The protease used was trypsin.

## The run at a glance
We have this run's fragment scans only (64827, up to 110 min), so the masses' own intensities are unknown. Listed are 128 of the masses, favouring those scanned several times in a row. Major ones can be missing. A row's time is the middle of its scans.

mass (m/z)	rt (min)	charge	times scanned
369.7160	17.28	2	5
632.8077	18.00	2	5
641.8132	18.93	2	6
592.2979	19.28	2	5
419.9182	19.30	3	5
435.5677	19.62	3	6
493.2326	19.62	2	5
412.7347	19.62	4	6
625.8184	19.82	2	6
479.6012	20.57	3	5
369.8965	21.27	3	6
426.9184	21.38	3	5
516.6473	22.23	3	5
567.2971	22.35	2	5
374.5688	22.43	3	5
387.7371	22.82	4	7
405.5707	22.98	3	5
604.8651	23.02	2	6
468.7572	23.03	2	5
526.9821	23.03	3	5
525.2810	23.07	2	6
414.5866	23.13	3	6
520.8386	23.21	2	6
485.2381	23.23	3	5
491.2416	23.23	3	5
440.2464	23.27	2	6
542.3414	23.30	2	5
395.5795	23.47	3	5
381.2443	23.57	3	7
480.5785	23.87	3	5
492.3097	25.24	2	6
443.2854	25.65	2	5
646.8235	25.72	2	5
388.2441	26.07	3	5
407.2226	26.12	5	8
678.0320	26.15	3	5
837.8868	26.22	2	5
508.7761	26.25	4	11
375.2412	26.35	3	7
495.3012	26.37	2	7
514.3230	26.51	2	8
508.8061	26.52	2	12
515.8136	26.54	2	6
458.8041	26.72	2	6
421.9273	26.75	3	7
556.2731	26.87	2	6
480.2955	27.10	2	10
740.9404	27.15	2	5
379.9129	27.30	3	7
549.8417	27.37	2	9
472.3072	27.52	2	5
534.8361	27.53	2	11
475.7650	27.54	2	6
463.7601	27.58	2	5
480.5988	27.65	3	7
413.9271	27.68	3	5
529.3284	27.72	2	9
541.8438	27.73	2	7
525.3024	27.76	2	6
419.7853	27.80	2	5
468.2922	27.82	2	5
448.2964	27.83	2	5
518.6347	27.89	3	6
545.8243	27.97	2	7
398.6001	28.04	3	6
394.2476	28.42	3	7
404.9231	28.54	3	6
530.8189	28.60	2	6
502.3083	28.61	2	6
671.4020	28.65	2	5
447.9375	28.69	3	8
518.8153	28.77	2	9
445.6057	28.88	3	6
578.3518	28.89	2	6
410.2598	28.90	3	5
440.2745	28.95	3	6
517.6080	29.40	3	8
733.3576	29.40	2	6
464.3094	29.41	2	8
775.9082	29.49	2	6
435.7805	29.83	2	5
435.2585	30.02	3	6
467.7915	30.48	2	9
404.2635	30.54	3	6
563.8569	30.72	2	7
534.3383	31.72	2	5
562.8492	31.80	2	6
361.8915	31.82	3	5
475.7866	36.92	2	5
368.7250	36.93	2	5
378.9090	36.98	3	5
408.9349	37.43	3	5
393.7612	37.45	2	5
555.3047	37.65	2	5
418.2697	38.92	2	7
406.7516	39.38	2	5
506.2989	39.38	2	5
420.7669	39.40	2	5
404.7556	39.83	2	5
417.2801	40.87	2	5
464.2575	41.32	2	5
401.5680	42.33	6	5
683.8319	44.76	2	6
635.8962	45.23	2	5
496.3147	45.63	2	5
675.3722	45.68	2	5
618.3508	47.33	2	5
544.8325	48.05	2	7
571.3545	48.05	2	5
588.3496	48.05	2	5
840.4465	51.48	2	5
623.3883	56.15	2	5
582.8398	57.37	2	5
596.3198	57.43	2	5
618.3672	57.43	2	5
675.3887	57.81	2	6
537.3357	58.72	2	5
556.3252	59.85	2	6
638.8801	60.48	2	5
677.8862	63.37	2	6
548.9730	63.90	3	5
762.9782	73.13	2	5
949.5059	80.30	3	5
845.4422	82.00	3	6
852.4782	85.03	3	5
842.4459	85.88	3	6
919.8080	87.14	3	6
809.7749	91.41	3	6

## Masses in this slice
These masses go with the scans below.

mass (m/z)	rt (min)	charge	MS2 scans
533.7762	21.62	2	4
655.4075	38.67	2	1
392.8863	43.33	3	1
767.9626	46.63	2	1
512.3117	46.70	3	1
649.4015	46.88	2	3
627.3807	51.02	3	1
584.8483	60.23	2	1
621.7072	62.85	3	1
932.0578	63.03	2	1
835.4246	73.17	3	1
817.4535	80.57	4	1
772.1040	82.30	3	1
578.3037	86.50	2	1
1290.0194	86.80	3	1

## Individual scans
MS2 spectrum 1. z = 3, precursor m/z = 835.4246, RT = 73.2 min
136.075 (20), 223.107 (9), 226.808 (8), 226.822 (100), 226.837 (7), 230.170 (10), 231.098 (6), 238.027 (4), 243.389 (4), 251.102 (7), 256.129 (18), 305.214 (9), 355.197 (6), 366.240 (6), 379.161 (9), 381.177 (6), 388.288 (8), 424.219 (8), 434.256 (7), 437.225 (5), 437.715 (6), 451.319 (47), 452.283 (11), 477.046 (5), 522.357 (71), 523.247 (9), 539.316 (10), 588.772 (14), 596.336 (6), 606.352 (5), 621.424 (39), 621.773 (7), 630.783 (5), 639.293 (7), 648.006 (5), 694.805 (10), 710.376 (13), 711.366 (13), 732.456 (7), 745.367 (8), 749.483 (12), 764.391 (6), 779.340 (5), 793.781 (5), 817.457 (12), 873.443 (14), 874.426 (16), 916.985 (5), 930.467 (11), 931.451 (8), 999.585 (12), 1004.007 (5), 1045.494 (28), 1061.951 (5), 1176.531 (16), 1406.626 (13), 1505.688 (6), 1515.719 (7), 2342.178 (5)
Explained peaks: 451.319: y1+ | 522.357: y2+ | 621.424: y3+ | 749.483: y4+ | 999.585: y6+ | 452.283: b1+ | 539.316: b2+ | 596.336: b3+ | 711.366: b4+ | 874.426: b5+ | 931.451: b6+ | 1045.494: b7+ | 1176.531: b8+ | 1406.626: b10+ | 1505.688: b11+ | 732.456: y4-NH3+ | 223.107: SY-CO internal | 231.098: TE internal | 251.102: SY internal | 379.161: SYQ internal | 136.075: immonium Y | 305.214: tag ion
Assignment: (+304.21)-FSGN(+0.98)YGNMTEVSYQVAK(+304.21) (uncertain, 50%) or (+304.21)-FSGNYGN(+0.98)MTEVSYQVAK(+304.21) (uncertain, 45%)
The fragments leave the site open.

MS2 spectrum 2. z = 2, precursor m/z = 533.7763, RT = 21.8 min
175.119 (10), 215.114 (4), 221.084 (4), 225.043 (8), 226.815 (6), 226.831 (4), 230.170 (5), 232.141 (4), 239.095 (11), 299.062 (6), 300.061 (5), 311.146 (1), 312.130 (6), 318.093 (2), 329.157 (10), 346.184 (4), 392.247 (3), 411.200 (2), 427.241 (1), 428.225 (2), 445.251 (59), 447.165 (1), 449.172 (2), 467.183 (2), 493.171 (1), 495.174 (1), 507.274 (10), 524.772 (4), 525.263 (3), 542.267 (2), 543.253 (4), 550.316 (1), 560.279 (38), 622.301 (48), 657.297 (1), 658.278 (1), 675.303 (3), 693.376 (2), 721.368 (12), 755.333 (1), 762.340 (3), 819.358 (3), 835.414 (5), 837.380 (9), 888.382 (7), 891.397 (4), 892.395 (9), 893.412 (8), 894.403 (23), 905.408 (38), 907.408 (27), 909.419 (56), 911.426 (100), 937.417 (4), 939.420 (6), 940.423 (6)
Explained peaks: 175.119: y1+ | 232.141: y2+ | 346.184: y3+ | 445.251: y4+ | 560.279: y5+ | 675.303: y6+ | 392.247: b1+ | 507.274: b2+ | 622.301: b3+ | 721.368: b4+ | 835.414: b5+ | 215.114: y2-NH3+ | 329.157: y3-NH3+ | 427.241: y4-H2O+ | 428.225: y4-NH3+ | 542.267: y5-H2O+ | 543.253: y5-NH3+ | 657.297: y6-H2O+ | 658.278: y6-NH3+ | 693.376: a4+ | 524.772: precursor-H2O++ | 525.263: precursor-NH3++
Assignment: (+304.21)-SDDVNGR (secure, 99%)

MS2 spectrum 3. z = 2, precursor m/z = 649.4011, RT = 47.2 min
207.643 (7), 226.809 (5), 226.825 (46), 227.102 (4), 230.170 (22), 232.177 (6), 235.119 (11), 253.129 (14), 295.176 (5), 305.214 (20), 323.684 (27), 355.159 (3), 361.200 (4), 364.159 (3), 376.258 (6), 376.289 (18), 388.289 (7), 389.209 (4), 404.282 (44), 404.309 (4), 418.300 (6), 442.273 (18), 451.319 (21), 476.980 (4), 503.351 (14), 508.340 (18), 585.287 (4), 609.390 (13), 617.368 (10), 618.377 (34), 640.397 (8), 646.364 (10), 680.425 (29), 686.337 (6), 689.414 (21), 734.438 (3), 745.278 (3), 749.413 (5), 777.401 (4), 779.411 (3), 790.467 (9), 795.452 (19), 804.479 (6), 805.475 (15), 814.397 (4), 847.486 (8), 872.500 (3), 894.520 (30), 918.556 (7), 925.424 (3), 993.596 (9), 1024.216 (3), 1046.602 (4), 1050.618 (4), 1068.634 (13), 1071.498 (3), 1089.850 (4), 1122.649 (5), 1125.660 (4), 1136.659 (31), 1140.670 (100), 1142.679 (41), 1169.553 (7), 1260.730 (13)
Explained peaks: 451.319: y1+ | 508.340: y2+ | 609.390: y3+ | 680.425: y4+ | 795.452: y5+ | 894.520: y6+ | 404.282: b1+ | 503.351: b2+ | 618.377: b3+ | 689.414: b4+ | 790.467: b5+ | 847.486: b6+ | 376.289: a1+ | 640.397: precursor-H2O++ | 305.214: tag ion
Assignment: (+304.21)-VVDATGK(+304.21) (uncertain, 50%) or (+304.21)-VDVATGK(+304.21) (outside chance, 15%) or something unlisted (outside chance, 35%)
The peaks leave doubt about the order of one residue pair.

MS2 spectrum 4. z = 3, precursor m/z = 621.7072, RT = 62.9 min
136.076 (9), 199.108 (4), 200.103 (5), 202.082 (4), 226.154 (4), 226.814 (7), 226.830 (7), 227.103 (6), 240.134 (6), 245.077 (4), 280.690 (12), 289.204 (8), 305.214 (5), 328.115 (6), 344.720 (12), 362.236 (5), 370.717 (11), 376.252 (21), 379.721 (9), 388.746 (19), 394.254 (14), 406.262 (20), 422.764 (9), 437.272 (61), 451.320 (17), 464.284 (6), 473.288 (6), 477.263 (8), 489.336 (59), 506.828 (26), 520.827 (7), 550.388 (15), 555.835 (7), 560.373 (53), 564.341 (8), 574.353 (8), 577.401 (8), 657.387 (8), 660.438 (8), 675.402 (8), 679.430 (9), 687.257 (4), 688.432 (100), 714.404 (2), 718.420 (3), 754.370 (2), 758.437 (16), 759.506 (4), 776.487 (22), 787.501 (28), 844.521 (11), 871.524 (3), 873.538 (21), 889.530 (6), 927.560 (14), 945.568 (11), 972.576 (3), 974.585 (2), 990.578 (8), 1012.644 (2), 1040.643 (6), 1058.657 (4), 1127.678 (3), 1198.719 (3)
Explained peaks: 451.320: y1+ | 550.388: y2+ | 679.430: y3+ | 776.487: y4+ | 388.746: y4++ | 873.538: y5+ | 437.272: y5++ | 974.585: y6+ | 406.262: b1+ | 574.353: b3+ | 675.402: b4+ | 889.530: b6+ | 990.578: b7+ | 657.387: b4-H2O+ | 758.437: b5-H2O+ | 871.524: b6-H2O+ | 972.576: b7-H2O+ | 305.214: tag ion
Assignment: (+304.21)-TPATTLTPPEVK(+304.21) (secure, 99%)

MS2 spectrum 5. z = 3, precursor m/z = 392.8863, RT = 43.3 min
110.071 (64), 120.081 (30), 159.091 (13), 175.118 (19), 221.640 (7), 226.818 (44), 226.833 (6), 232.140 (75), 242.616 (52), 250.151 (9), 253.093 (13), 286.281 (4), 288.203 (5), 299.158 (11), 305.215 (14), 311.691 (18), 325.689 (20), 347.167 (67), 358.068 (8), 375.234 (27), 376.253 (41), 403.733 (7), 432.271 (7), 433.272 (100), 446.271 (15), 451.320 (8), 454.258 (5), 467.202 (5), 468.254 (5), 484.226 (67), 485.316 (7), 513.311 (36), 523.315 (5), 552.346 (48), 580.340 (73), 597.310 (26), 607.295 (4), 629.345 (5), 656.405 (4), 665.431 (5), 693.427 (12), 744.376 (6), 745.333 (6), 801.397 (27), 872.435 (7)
Explained peaks: 175.118: y1+ | 232.140: y2+ | 347.167: y3+ | 484.226: y4+ | 242.616: y4++ | 597.310: y5+ | 299.158: y5++ | 744.376: y6+ | 801.397: y7+ | 376.253: b1+ | 433.272: b2+ | 580.340: b3+ | 693.427: b4+ | 467.202: y4-NH3+ | 552.346: a3+ | 665.431: a4+ | 253.093: HD internal | 110.071: immonium H | 120.081: immonium F | 305.215: tag ion
Assignment: (+304.21)-AGFLHDGR (secure, 99%)

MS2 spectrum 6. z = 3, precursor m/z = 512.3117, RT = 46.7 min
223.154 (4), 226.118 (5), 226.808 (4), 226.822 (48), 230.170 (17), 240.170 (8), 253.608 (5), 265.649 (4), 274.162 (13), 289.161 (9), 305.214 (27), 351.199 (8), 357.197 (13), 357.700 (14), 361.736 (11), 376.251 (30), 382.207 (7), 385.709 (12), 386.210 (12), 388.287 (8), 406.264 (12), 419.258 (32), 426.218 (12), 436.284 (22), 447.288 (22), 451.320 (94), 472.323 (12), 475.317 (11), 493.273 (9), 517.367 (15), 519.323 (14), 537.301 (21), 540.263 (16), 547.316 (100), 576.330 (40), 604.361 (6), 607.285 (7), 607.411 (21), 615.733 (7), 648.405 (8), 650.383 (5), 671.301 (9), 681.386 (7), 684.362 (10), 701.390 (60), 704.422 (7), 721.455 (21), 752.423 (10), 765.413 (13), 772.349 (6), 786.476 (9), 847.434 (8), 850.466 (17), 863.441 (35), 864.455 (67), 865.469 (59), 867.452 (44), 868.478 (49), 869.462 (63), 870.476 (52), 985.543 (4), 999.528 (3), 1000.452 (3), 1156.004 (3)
Explained peaks: 451.320: y1+ | 607.411: y3+ | 721.455: y4+ | 419.258: b1+ | 547.316: b2+ | 701.390: b4+ | 985.543: b7+ | 704.422: y4-NH3+ | 684.362: b4-NH3+ | 519.323: a2+ | 382.207: PGIN internal | 305.214: tag ion
Assignment: (+304.21)-NQPGINGVK(+304.21) (secure, 99%)
Probably co-isolated: (+304.21)-TMLDTMNHGGR, 3+, precursor 512.92. Ions: 289.161: y3+ | 426.218: y4+ | 537.301: b2+ | 540.263: y5+ | 650.383: b3+ | 671.301: y6+ | 765.413: b4+ | 772.349: y7+

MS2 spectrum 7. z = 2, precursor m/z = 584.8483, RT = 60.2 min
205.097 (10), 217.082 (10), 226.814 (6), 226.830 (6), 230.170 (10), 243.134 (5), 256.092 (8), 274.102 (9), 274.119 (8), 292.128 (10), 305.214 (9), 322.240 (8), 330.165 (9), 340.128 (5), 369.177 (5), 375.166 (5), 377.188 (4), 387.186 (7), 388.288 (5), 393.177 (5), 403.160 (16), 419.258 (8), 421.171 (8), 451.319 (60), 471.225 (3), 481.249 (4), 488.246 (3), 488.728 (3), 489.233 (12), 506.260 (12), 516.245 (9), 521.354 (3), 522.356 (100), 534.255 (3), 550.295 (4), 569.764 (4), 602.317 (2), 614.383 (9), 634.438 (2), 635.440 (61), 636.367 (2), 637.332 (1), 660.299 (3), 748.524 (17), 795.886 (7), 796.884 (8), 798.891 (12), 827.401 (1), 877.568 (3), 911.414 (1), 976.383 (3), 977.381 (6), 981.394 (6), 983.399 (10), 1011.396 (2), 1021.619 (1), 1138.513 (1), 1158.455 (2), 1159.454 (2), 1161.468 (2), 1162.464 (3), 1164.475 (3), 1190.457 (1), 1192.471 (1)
Explained peaks: 451.319: y1+ | 522.356: y2+ | 635.440: y3+ | 748.524: y4+ | 877.568: y5+ | 1021.619: y7+ | 205.097: b2+ | 292.128: b3+ | 421.171: b4+ | 534.255: b5+ | 274.119: b3-H2O+ | 403.160: b4-H2O+ | 516.245: b5-H2O+ | 393.177: a4+ | 506.260: a5+ | 217.082: SE internal | 243.134: EL internal | 256.092: GSE-H2O internal | 274.102: GSE internal | 330.165: SEL internal | 387.186: GSEL internal | 305.214: tag ion
Assignment: FGSELLAK(+304.21) (secure, 99%)

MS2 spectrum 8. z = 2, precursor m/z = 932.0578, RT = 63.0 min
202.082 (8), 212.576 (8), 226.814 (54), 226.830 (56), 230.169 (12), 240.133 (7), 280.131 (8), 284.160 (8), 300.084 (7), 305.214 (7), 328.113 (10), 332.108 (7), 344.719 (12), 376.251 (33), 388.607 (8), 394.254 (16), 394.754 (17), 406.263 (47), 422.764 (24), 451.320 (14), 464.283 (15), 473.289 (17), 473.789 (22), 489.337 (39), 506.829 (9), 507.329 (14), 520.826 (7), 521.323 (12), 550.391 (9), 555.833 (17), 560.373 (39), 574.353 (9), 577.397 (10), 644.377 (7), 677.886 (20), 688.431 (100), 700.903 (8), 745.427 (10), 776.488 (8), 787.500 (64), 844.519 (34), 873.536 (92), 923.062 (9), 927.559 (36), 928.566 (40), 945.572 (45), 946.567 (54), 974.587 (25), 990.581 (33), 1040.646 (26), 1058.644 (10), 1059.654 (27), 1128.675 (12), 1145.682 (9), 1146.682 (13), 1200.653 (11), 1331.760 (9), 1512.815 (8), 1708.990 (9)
The same neutral mass as scan 4, at another charge and at about the same time. The peaks in common include that scan's b1+, b3+, b7+, y1+, y2+, y4+, y5+ and y6+.
Explained peaks: 451.320: y1+ | 550.391: y2+ | 776.488: y4+ | 873.536: y5+ | 974.587: y6+ | 406.263: b1+ | 574.353: b3+ | 990.581: b7+ | 923.062: precursor-H2O++ | 305.214: tag ion
Assignment: (+304.21)-TPATTLTPPEVK(+304.21) (secure, 99%)

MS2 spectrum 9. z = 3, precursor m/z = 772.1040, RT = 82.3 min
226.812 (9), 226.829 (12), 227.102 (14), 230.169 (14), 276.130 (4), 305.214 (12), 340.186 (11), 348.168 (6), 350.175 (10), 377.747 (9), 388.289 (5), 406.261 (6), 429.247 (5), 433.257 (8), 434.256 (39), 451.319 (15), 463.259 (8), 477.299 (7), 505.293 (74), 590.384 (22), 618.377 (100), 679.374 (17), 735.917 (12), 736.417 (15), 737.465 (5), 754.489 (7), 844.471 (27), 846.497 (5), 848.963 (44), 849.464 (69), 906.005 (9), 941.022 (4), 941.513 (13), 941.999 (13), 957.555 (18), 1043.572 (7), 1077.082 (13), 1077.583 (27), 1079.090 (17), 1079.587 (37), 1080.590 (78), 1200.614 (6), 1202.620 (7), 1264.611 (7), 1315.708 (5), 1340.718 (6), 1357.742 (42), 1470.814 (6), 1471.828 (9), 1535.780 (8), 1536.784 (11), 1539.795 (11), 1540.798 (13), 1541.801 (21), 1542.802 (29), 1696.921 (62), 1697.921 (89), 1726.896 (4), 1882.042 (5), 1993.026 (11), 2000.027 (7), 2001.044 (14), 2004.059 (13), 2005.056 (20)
Explained peaks: 451.319: y1+ | 754.489: y3+ | 377.747: y3++ | 1357.742: y8+ | 679.374: y8++ | 1470.814: y9+ | 735.917: y9++ | 1696.921: y11+ | 848.963: y11++ | 941.022: y13++ | 434.256: b1+ | 505.293: b2+ | 618.377: b3+ | 844.471: b5+ | 957.555: b6+ | 737.465: y3-NH3+ | 1340.718: y8-NH3+ | 1542.802: b11-H2O+ | 406.261: a1+ | 477.299: a2+ | 590.384: a3+ | 227.102: PE internal | 340.186: IPE internal | 305.214: tag ion | 736.417: y9++ 13C | 849.464: y11++ 13C | 1471.828: y9+ 13C | 1697.921: y11+ 13C
Assignment: (+304.21)-EAIPELPTFEEFRK(+304.21) (secure, 99%)

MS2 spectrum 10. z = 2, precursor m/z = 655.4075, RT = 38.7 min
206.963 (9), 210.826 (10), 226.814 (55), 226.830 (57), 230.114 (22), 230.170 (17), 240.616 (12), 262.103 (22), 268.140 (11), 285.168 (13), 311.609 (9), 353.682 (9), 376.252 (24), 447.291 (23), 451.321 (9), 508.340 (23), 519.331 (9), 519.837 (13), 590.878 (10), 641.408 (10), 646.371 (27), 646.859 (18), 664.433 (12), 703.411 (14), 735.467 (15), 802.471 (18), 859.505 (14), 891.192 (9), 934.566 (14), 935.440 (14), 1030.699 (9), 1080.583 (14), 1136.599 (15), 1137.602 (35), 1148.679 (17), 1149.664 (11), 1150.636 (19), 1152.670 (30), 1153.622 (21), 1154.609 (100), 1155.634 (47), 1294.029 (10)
Explained peaks: 451.321: y1+ | 508.340: y2+ | 664.433: y4+ | 735.467: y5+ | 934.566: y7+ | 376.252: b1+ | 447.291: b2+ | 703.411: b5+ | 802.471: b6+ | 859.505: b7+
Assignment: (+304.21)-AAQAGVGK(+304.21) (secure, 99%)

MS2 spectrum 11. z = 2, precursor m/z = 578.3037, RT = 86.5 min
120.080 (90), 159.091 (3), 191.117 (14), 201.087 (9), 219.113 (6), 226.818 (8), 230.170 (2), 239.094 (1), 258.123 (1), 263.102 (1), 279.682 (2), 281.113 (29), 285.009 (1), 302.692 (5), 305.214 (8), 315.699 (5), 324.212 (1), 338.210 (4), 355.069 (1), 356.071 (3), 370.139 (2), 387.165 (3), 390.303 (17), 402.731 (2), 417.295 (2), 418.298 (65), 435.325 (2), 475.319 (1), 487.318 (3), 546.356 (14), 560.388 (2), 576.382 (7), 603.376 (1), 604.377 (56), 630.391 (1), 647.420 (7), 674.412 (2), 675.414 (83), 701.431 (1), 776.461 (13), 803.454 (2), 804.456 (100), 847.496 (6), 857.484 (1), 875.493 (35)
Explained peaks: 281.113: y2+ | 418.298: b1+ | 604.377: b2+ | 675.414: b3+ | 804.456: b4+ | 875.493: b5+ | 263.102: y2-H2O+ | 857.484: b5-H2O+ | 390.303: a1+ | 576.382: a2+ | 647.420: a3+ | 776.461: a4+ | 847.496: a5+ | 191.117: AF-CO internal | 201.087: AE internal | 219.113: AF internal | 258.123: WA internal | 387.165: WAE internal | 120.080: immonium F | 159.091: immonium W | 305.214: tag ion
Assignment: (+304.21)-IWAEAFD (probable, 90%)

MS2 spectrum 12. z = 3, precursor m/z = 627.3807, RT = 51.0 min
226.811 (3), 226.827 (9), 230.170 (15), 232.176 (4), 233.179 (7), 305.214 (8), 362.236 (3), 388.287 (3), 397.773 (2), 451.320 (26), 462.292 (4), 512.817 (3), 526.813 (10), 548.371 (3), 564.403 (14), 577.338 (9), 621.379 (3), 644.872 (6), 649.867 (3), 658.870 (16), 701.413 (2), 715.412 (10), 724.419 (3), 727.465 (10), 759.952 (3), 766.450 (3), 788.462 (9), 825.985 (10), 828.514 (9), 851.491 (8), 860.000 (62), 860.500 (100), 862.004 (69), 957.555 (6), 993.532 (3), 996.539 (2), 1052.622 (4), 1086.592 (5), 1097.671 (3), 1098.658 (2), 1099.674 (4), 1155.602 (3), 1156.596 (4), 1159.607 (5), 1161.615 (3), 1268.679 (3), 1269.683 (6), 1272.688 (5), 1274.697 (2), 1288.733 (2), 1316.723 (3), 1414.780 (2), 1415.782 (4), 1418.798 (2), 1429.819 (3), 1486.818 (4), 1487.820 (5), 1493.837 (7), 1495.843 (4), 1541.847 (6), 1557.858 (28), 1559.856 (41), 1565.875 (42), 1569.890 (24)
Explained peaks: 451.320: y1+ | 564.403: y2+ | 727.465: y3+ | 828.514: y4+ | 957.555: y5+ | 1086.592: y6+ | 759.952: y7++ | 362.236: b1+ | 397.773: b2++ | 462.292: b3++ | 1052.622: b4+ | 526.813: b4++ | 577.338: b5++ | 1316.723: b6+ | 658.870: b6++ | 1429.819: b7+ | 715.412: b7++ | 649.867: b6-H2O++ | 1288.733: a6+ | 621.379: precursor-H2O+++ | 305.214: tag ion
Assignment: (+304.21)-GK(+304.21)EETYLK(+304.21) (secure, 99%)

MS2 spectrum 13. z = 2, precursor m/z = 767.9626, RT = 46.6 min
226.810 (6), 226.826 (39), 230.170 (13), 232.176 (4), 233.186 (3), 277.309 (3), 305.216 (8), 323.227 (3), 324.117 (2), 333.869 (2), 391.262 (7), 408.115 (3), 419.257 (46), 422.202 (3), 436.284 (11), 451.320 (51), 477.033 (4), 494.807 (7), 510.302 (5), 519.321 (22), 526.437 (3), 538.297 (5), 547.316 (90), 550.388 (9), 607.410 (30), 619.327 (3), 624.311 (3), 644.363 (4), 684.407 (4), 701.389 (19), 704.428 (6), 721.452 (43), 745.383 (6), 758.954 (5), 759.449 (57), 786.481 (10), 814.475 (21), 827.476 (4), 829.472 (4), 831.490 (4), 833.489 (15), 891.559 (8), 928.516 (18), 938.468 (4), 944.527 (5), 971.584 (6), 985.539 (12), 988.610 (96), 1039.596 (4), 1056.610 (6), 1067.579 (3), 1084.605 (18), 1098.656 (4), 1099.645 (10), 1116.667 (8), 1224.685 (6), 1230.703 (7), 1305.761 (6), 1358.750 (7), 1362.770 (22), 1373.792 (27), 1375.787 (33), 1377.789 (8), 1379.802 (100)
Same neutral mass as scan 6, in a different charge state and at about the same time. The peaks in common include that scan's b1+, b2+, b4+, b7+, y1+, y3+ and y4+.
Explained peaks: 451.320: y1+ | 550.388: y2+ | 607.410: y3+ | 721.452: y4+ | 891.559: y6+ | 988.610: y7+ | 494.807: y7++ | 1116.667: y8+ | 419.257: b1+ | 547.316: b2+ | 644.363: b3+ | 701.389: b4+ | 814.475: b5+ | 928.516: b6+ | 985.539: b7+ | 1084.605: b8+ | 704.428: y4-NH3+ | 971.584: y7-NH3+ | 1099.645: y8-NH3+ | 1067.579: b8-NH3+ | 391.262: a1+ | 519.321: a2+ | 786.481: a5+ | 1056.610: a8+ | 758.954: precursor-H2O++ | 759.449: precursor-NH3++ | 538.297: PGINGV internal | 305.216: tag ion
Assignment: (+304.21)-NQPGINGVK(+304.21) (secure, 99%)

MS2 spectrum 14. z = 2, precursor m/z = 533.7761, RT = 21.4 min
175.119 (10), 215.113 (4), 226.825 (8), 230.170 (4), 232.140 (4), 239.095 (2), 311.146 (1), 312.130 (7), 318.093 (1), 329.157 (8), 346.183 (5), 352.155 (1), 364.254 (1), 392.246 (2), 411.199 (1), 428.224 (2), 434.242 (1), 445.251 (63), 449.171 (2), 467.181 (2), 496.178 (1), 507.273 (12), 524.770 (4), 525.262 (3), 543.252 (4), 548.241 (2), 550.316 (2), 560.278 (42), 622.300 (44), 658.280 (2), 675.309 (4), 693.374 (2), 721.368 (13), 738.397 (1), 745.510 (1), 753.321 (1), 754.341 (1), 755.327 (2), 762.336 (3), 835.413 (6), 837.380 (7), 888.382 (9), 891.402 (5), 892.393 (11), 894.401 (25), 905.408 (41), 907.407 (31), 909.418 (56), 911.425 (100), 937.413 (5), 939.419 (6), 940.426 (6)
Same precursor as scan 2 and at about the same time. The peaks in common include scan 2's b4+, b5+, y1+, y2+, y3+, y4+, y5+ and y6+.
Explained peaks: 175.119: y1+ | 232.140: y2+ | 346.183: y3+ | 445.251: y4+ | 560.278: y5+ | 675.309: y6+ | 392.246: b1+ | 507.273: b2+ | 622.300: b3+ | 721.368: b4+ | 835.413: b5+ | 215.113: y2-NH3+ | 329.157: y3-NH3+ | 428.224: y4-NH3+ | 543.252: y5-NH3+ | 658.280: y6-NH3+ | 364.254: a1+ | 693.374: a4+ | 524.770: precursor-H2O++ | 525.262: precursor-NH3++
Assignment: (+304.21)-SDDVNGR (secure, 99%)

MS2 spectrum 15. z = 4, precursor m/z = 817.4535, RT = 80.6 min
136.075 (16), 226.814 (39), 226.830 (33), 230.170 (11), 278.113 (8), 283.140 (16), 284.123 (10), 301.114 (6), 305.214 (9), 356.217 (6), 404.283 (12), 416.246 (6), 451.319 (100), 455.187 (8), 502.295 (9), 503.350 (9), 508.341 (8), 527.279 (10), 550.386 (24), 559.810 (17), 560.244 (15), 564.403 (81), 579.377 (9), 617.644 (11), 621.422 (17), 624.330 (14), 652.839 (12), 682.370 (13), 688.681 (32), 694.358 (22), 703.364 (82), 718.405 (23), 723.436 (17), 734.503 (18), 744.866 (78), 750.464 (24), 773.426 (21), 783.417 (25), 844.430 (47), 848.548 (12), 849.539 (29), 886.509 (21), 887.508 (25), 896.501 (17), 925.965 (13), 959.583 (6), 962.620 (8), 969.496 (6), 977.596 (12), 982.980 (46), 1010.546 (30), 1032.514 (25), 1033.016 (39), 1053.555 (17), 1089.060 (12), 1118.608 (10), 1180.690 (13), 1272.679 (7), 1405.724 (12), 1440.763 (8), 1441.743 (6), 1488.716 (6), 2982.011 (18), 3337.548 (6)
Explained peaks: 451.319: y1+ | 564.403: y2+ | 734.503: y4+ | 848.548: y5+ | 977.596: y6+ | 502.295: b7++ | 1118.608: b8+ | 559.810: b8++ | 624.330: b9++ | 652.839: b10++ | 1405.724: b11+ | 703.364: b11++ | 844.430: b14++ | 925.965: b15++ | 982.980: b16++ | 1032.514: b17++ | 1089.060: b18++ | 959.583: y6-H2O+ | 694.358: b11-H2O++ | 278.113: YN internal | 283.140: PGQ internal | 301.114: ENG internal | 356.217: LIE internal | 560.244: PGQYN internal | 136.075: immonium Y | 305.214: tag ion | 1033.016: b17++ 13C
Assignment: (+304.21)-RGSVAIDDEGTPGQYNVLIENGILK(+304.21) (secure, 99%)

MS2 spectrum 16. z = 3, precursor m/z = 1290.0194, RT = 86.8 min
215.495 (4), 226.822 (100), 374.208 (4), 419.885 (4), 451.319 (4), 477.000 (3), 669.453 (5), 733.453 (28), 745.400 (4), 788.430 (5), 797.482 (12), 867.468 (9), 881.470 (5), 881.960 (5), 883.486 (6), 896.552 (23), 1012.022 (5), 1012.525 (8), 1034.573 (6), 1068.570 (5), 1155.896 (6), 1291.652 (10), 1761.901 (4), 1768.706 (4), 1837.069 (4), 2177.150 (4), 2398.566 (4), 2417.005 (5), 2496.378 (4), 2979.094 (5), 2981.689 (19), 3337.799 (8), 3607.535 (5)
Explained peaks: 451.319: y1+ | 733.453: y4+ | 1034.573: y7+ | 867.468: y14++ | 797.482: b4+ | 896.552: b5+ | 788.430: b12++ | 1761.901: b13+ | 881.470: b13++ | 374.208: PYL internal
Assignment: (+304.21)-LIHEVPQQGPDGWPYLLVETGAEATEPANK(+304.21) (probable, 90%)

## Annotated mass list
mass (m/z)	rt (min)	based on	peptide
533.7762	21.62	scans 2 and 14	(+304.21)-SDDVNGR
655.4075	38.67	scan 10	(+304.21)-AAQAGVGK(+304.21)
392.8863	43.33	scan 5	(+304.21)-AGFLHDGR
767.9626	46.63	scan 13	(+304.21)-NQPGINGVK(+304.21)
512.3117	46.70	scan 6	(+304.21)-NQPGINGVK(+304.21)
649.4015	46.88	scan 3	(+304.21)-VVDATGK(+304.21) (uncertain)
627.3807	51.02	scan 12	(+304.21)-GK(+304.21)EETYLK(+304.21)
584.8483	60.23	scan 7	FGSELLAK(+304.21)
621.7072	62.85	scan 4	(+304.21)-TPATTLTPPEVK(+304.21)
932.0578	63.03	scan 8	(+304.21)-TPATTLTPPEVK(+304.21)
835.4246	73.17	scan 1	(+304.21)-FSGN(+0.98)YGNMTEVSYQVAK(+304.21) (site uncertain)
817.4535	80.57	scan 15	(+304.21)-RGSVAIDDEGTPGQYNVLIENGILK(+304.21)
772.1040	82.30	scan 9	(+304.21)-EAIPELPTFEEFRK(+304.21)
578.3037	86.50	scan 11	(+304.21)-IWAEAFD
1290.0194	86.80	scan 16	(+304.21)-LIHEVPQQGPDGWPYLLVETGAEATEPANK(+304.21)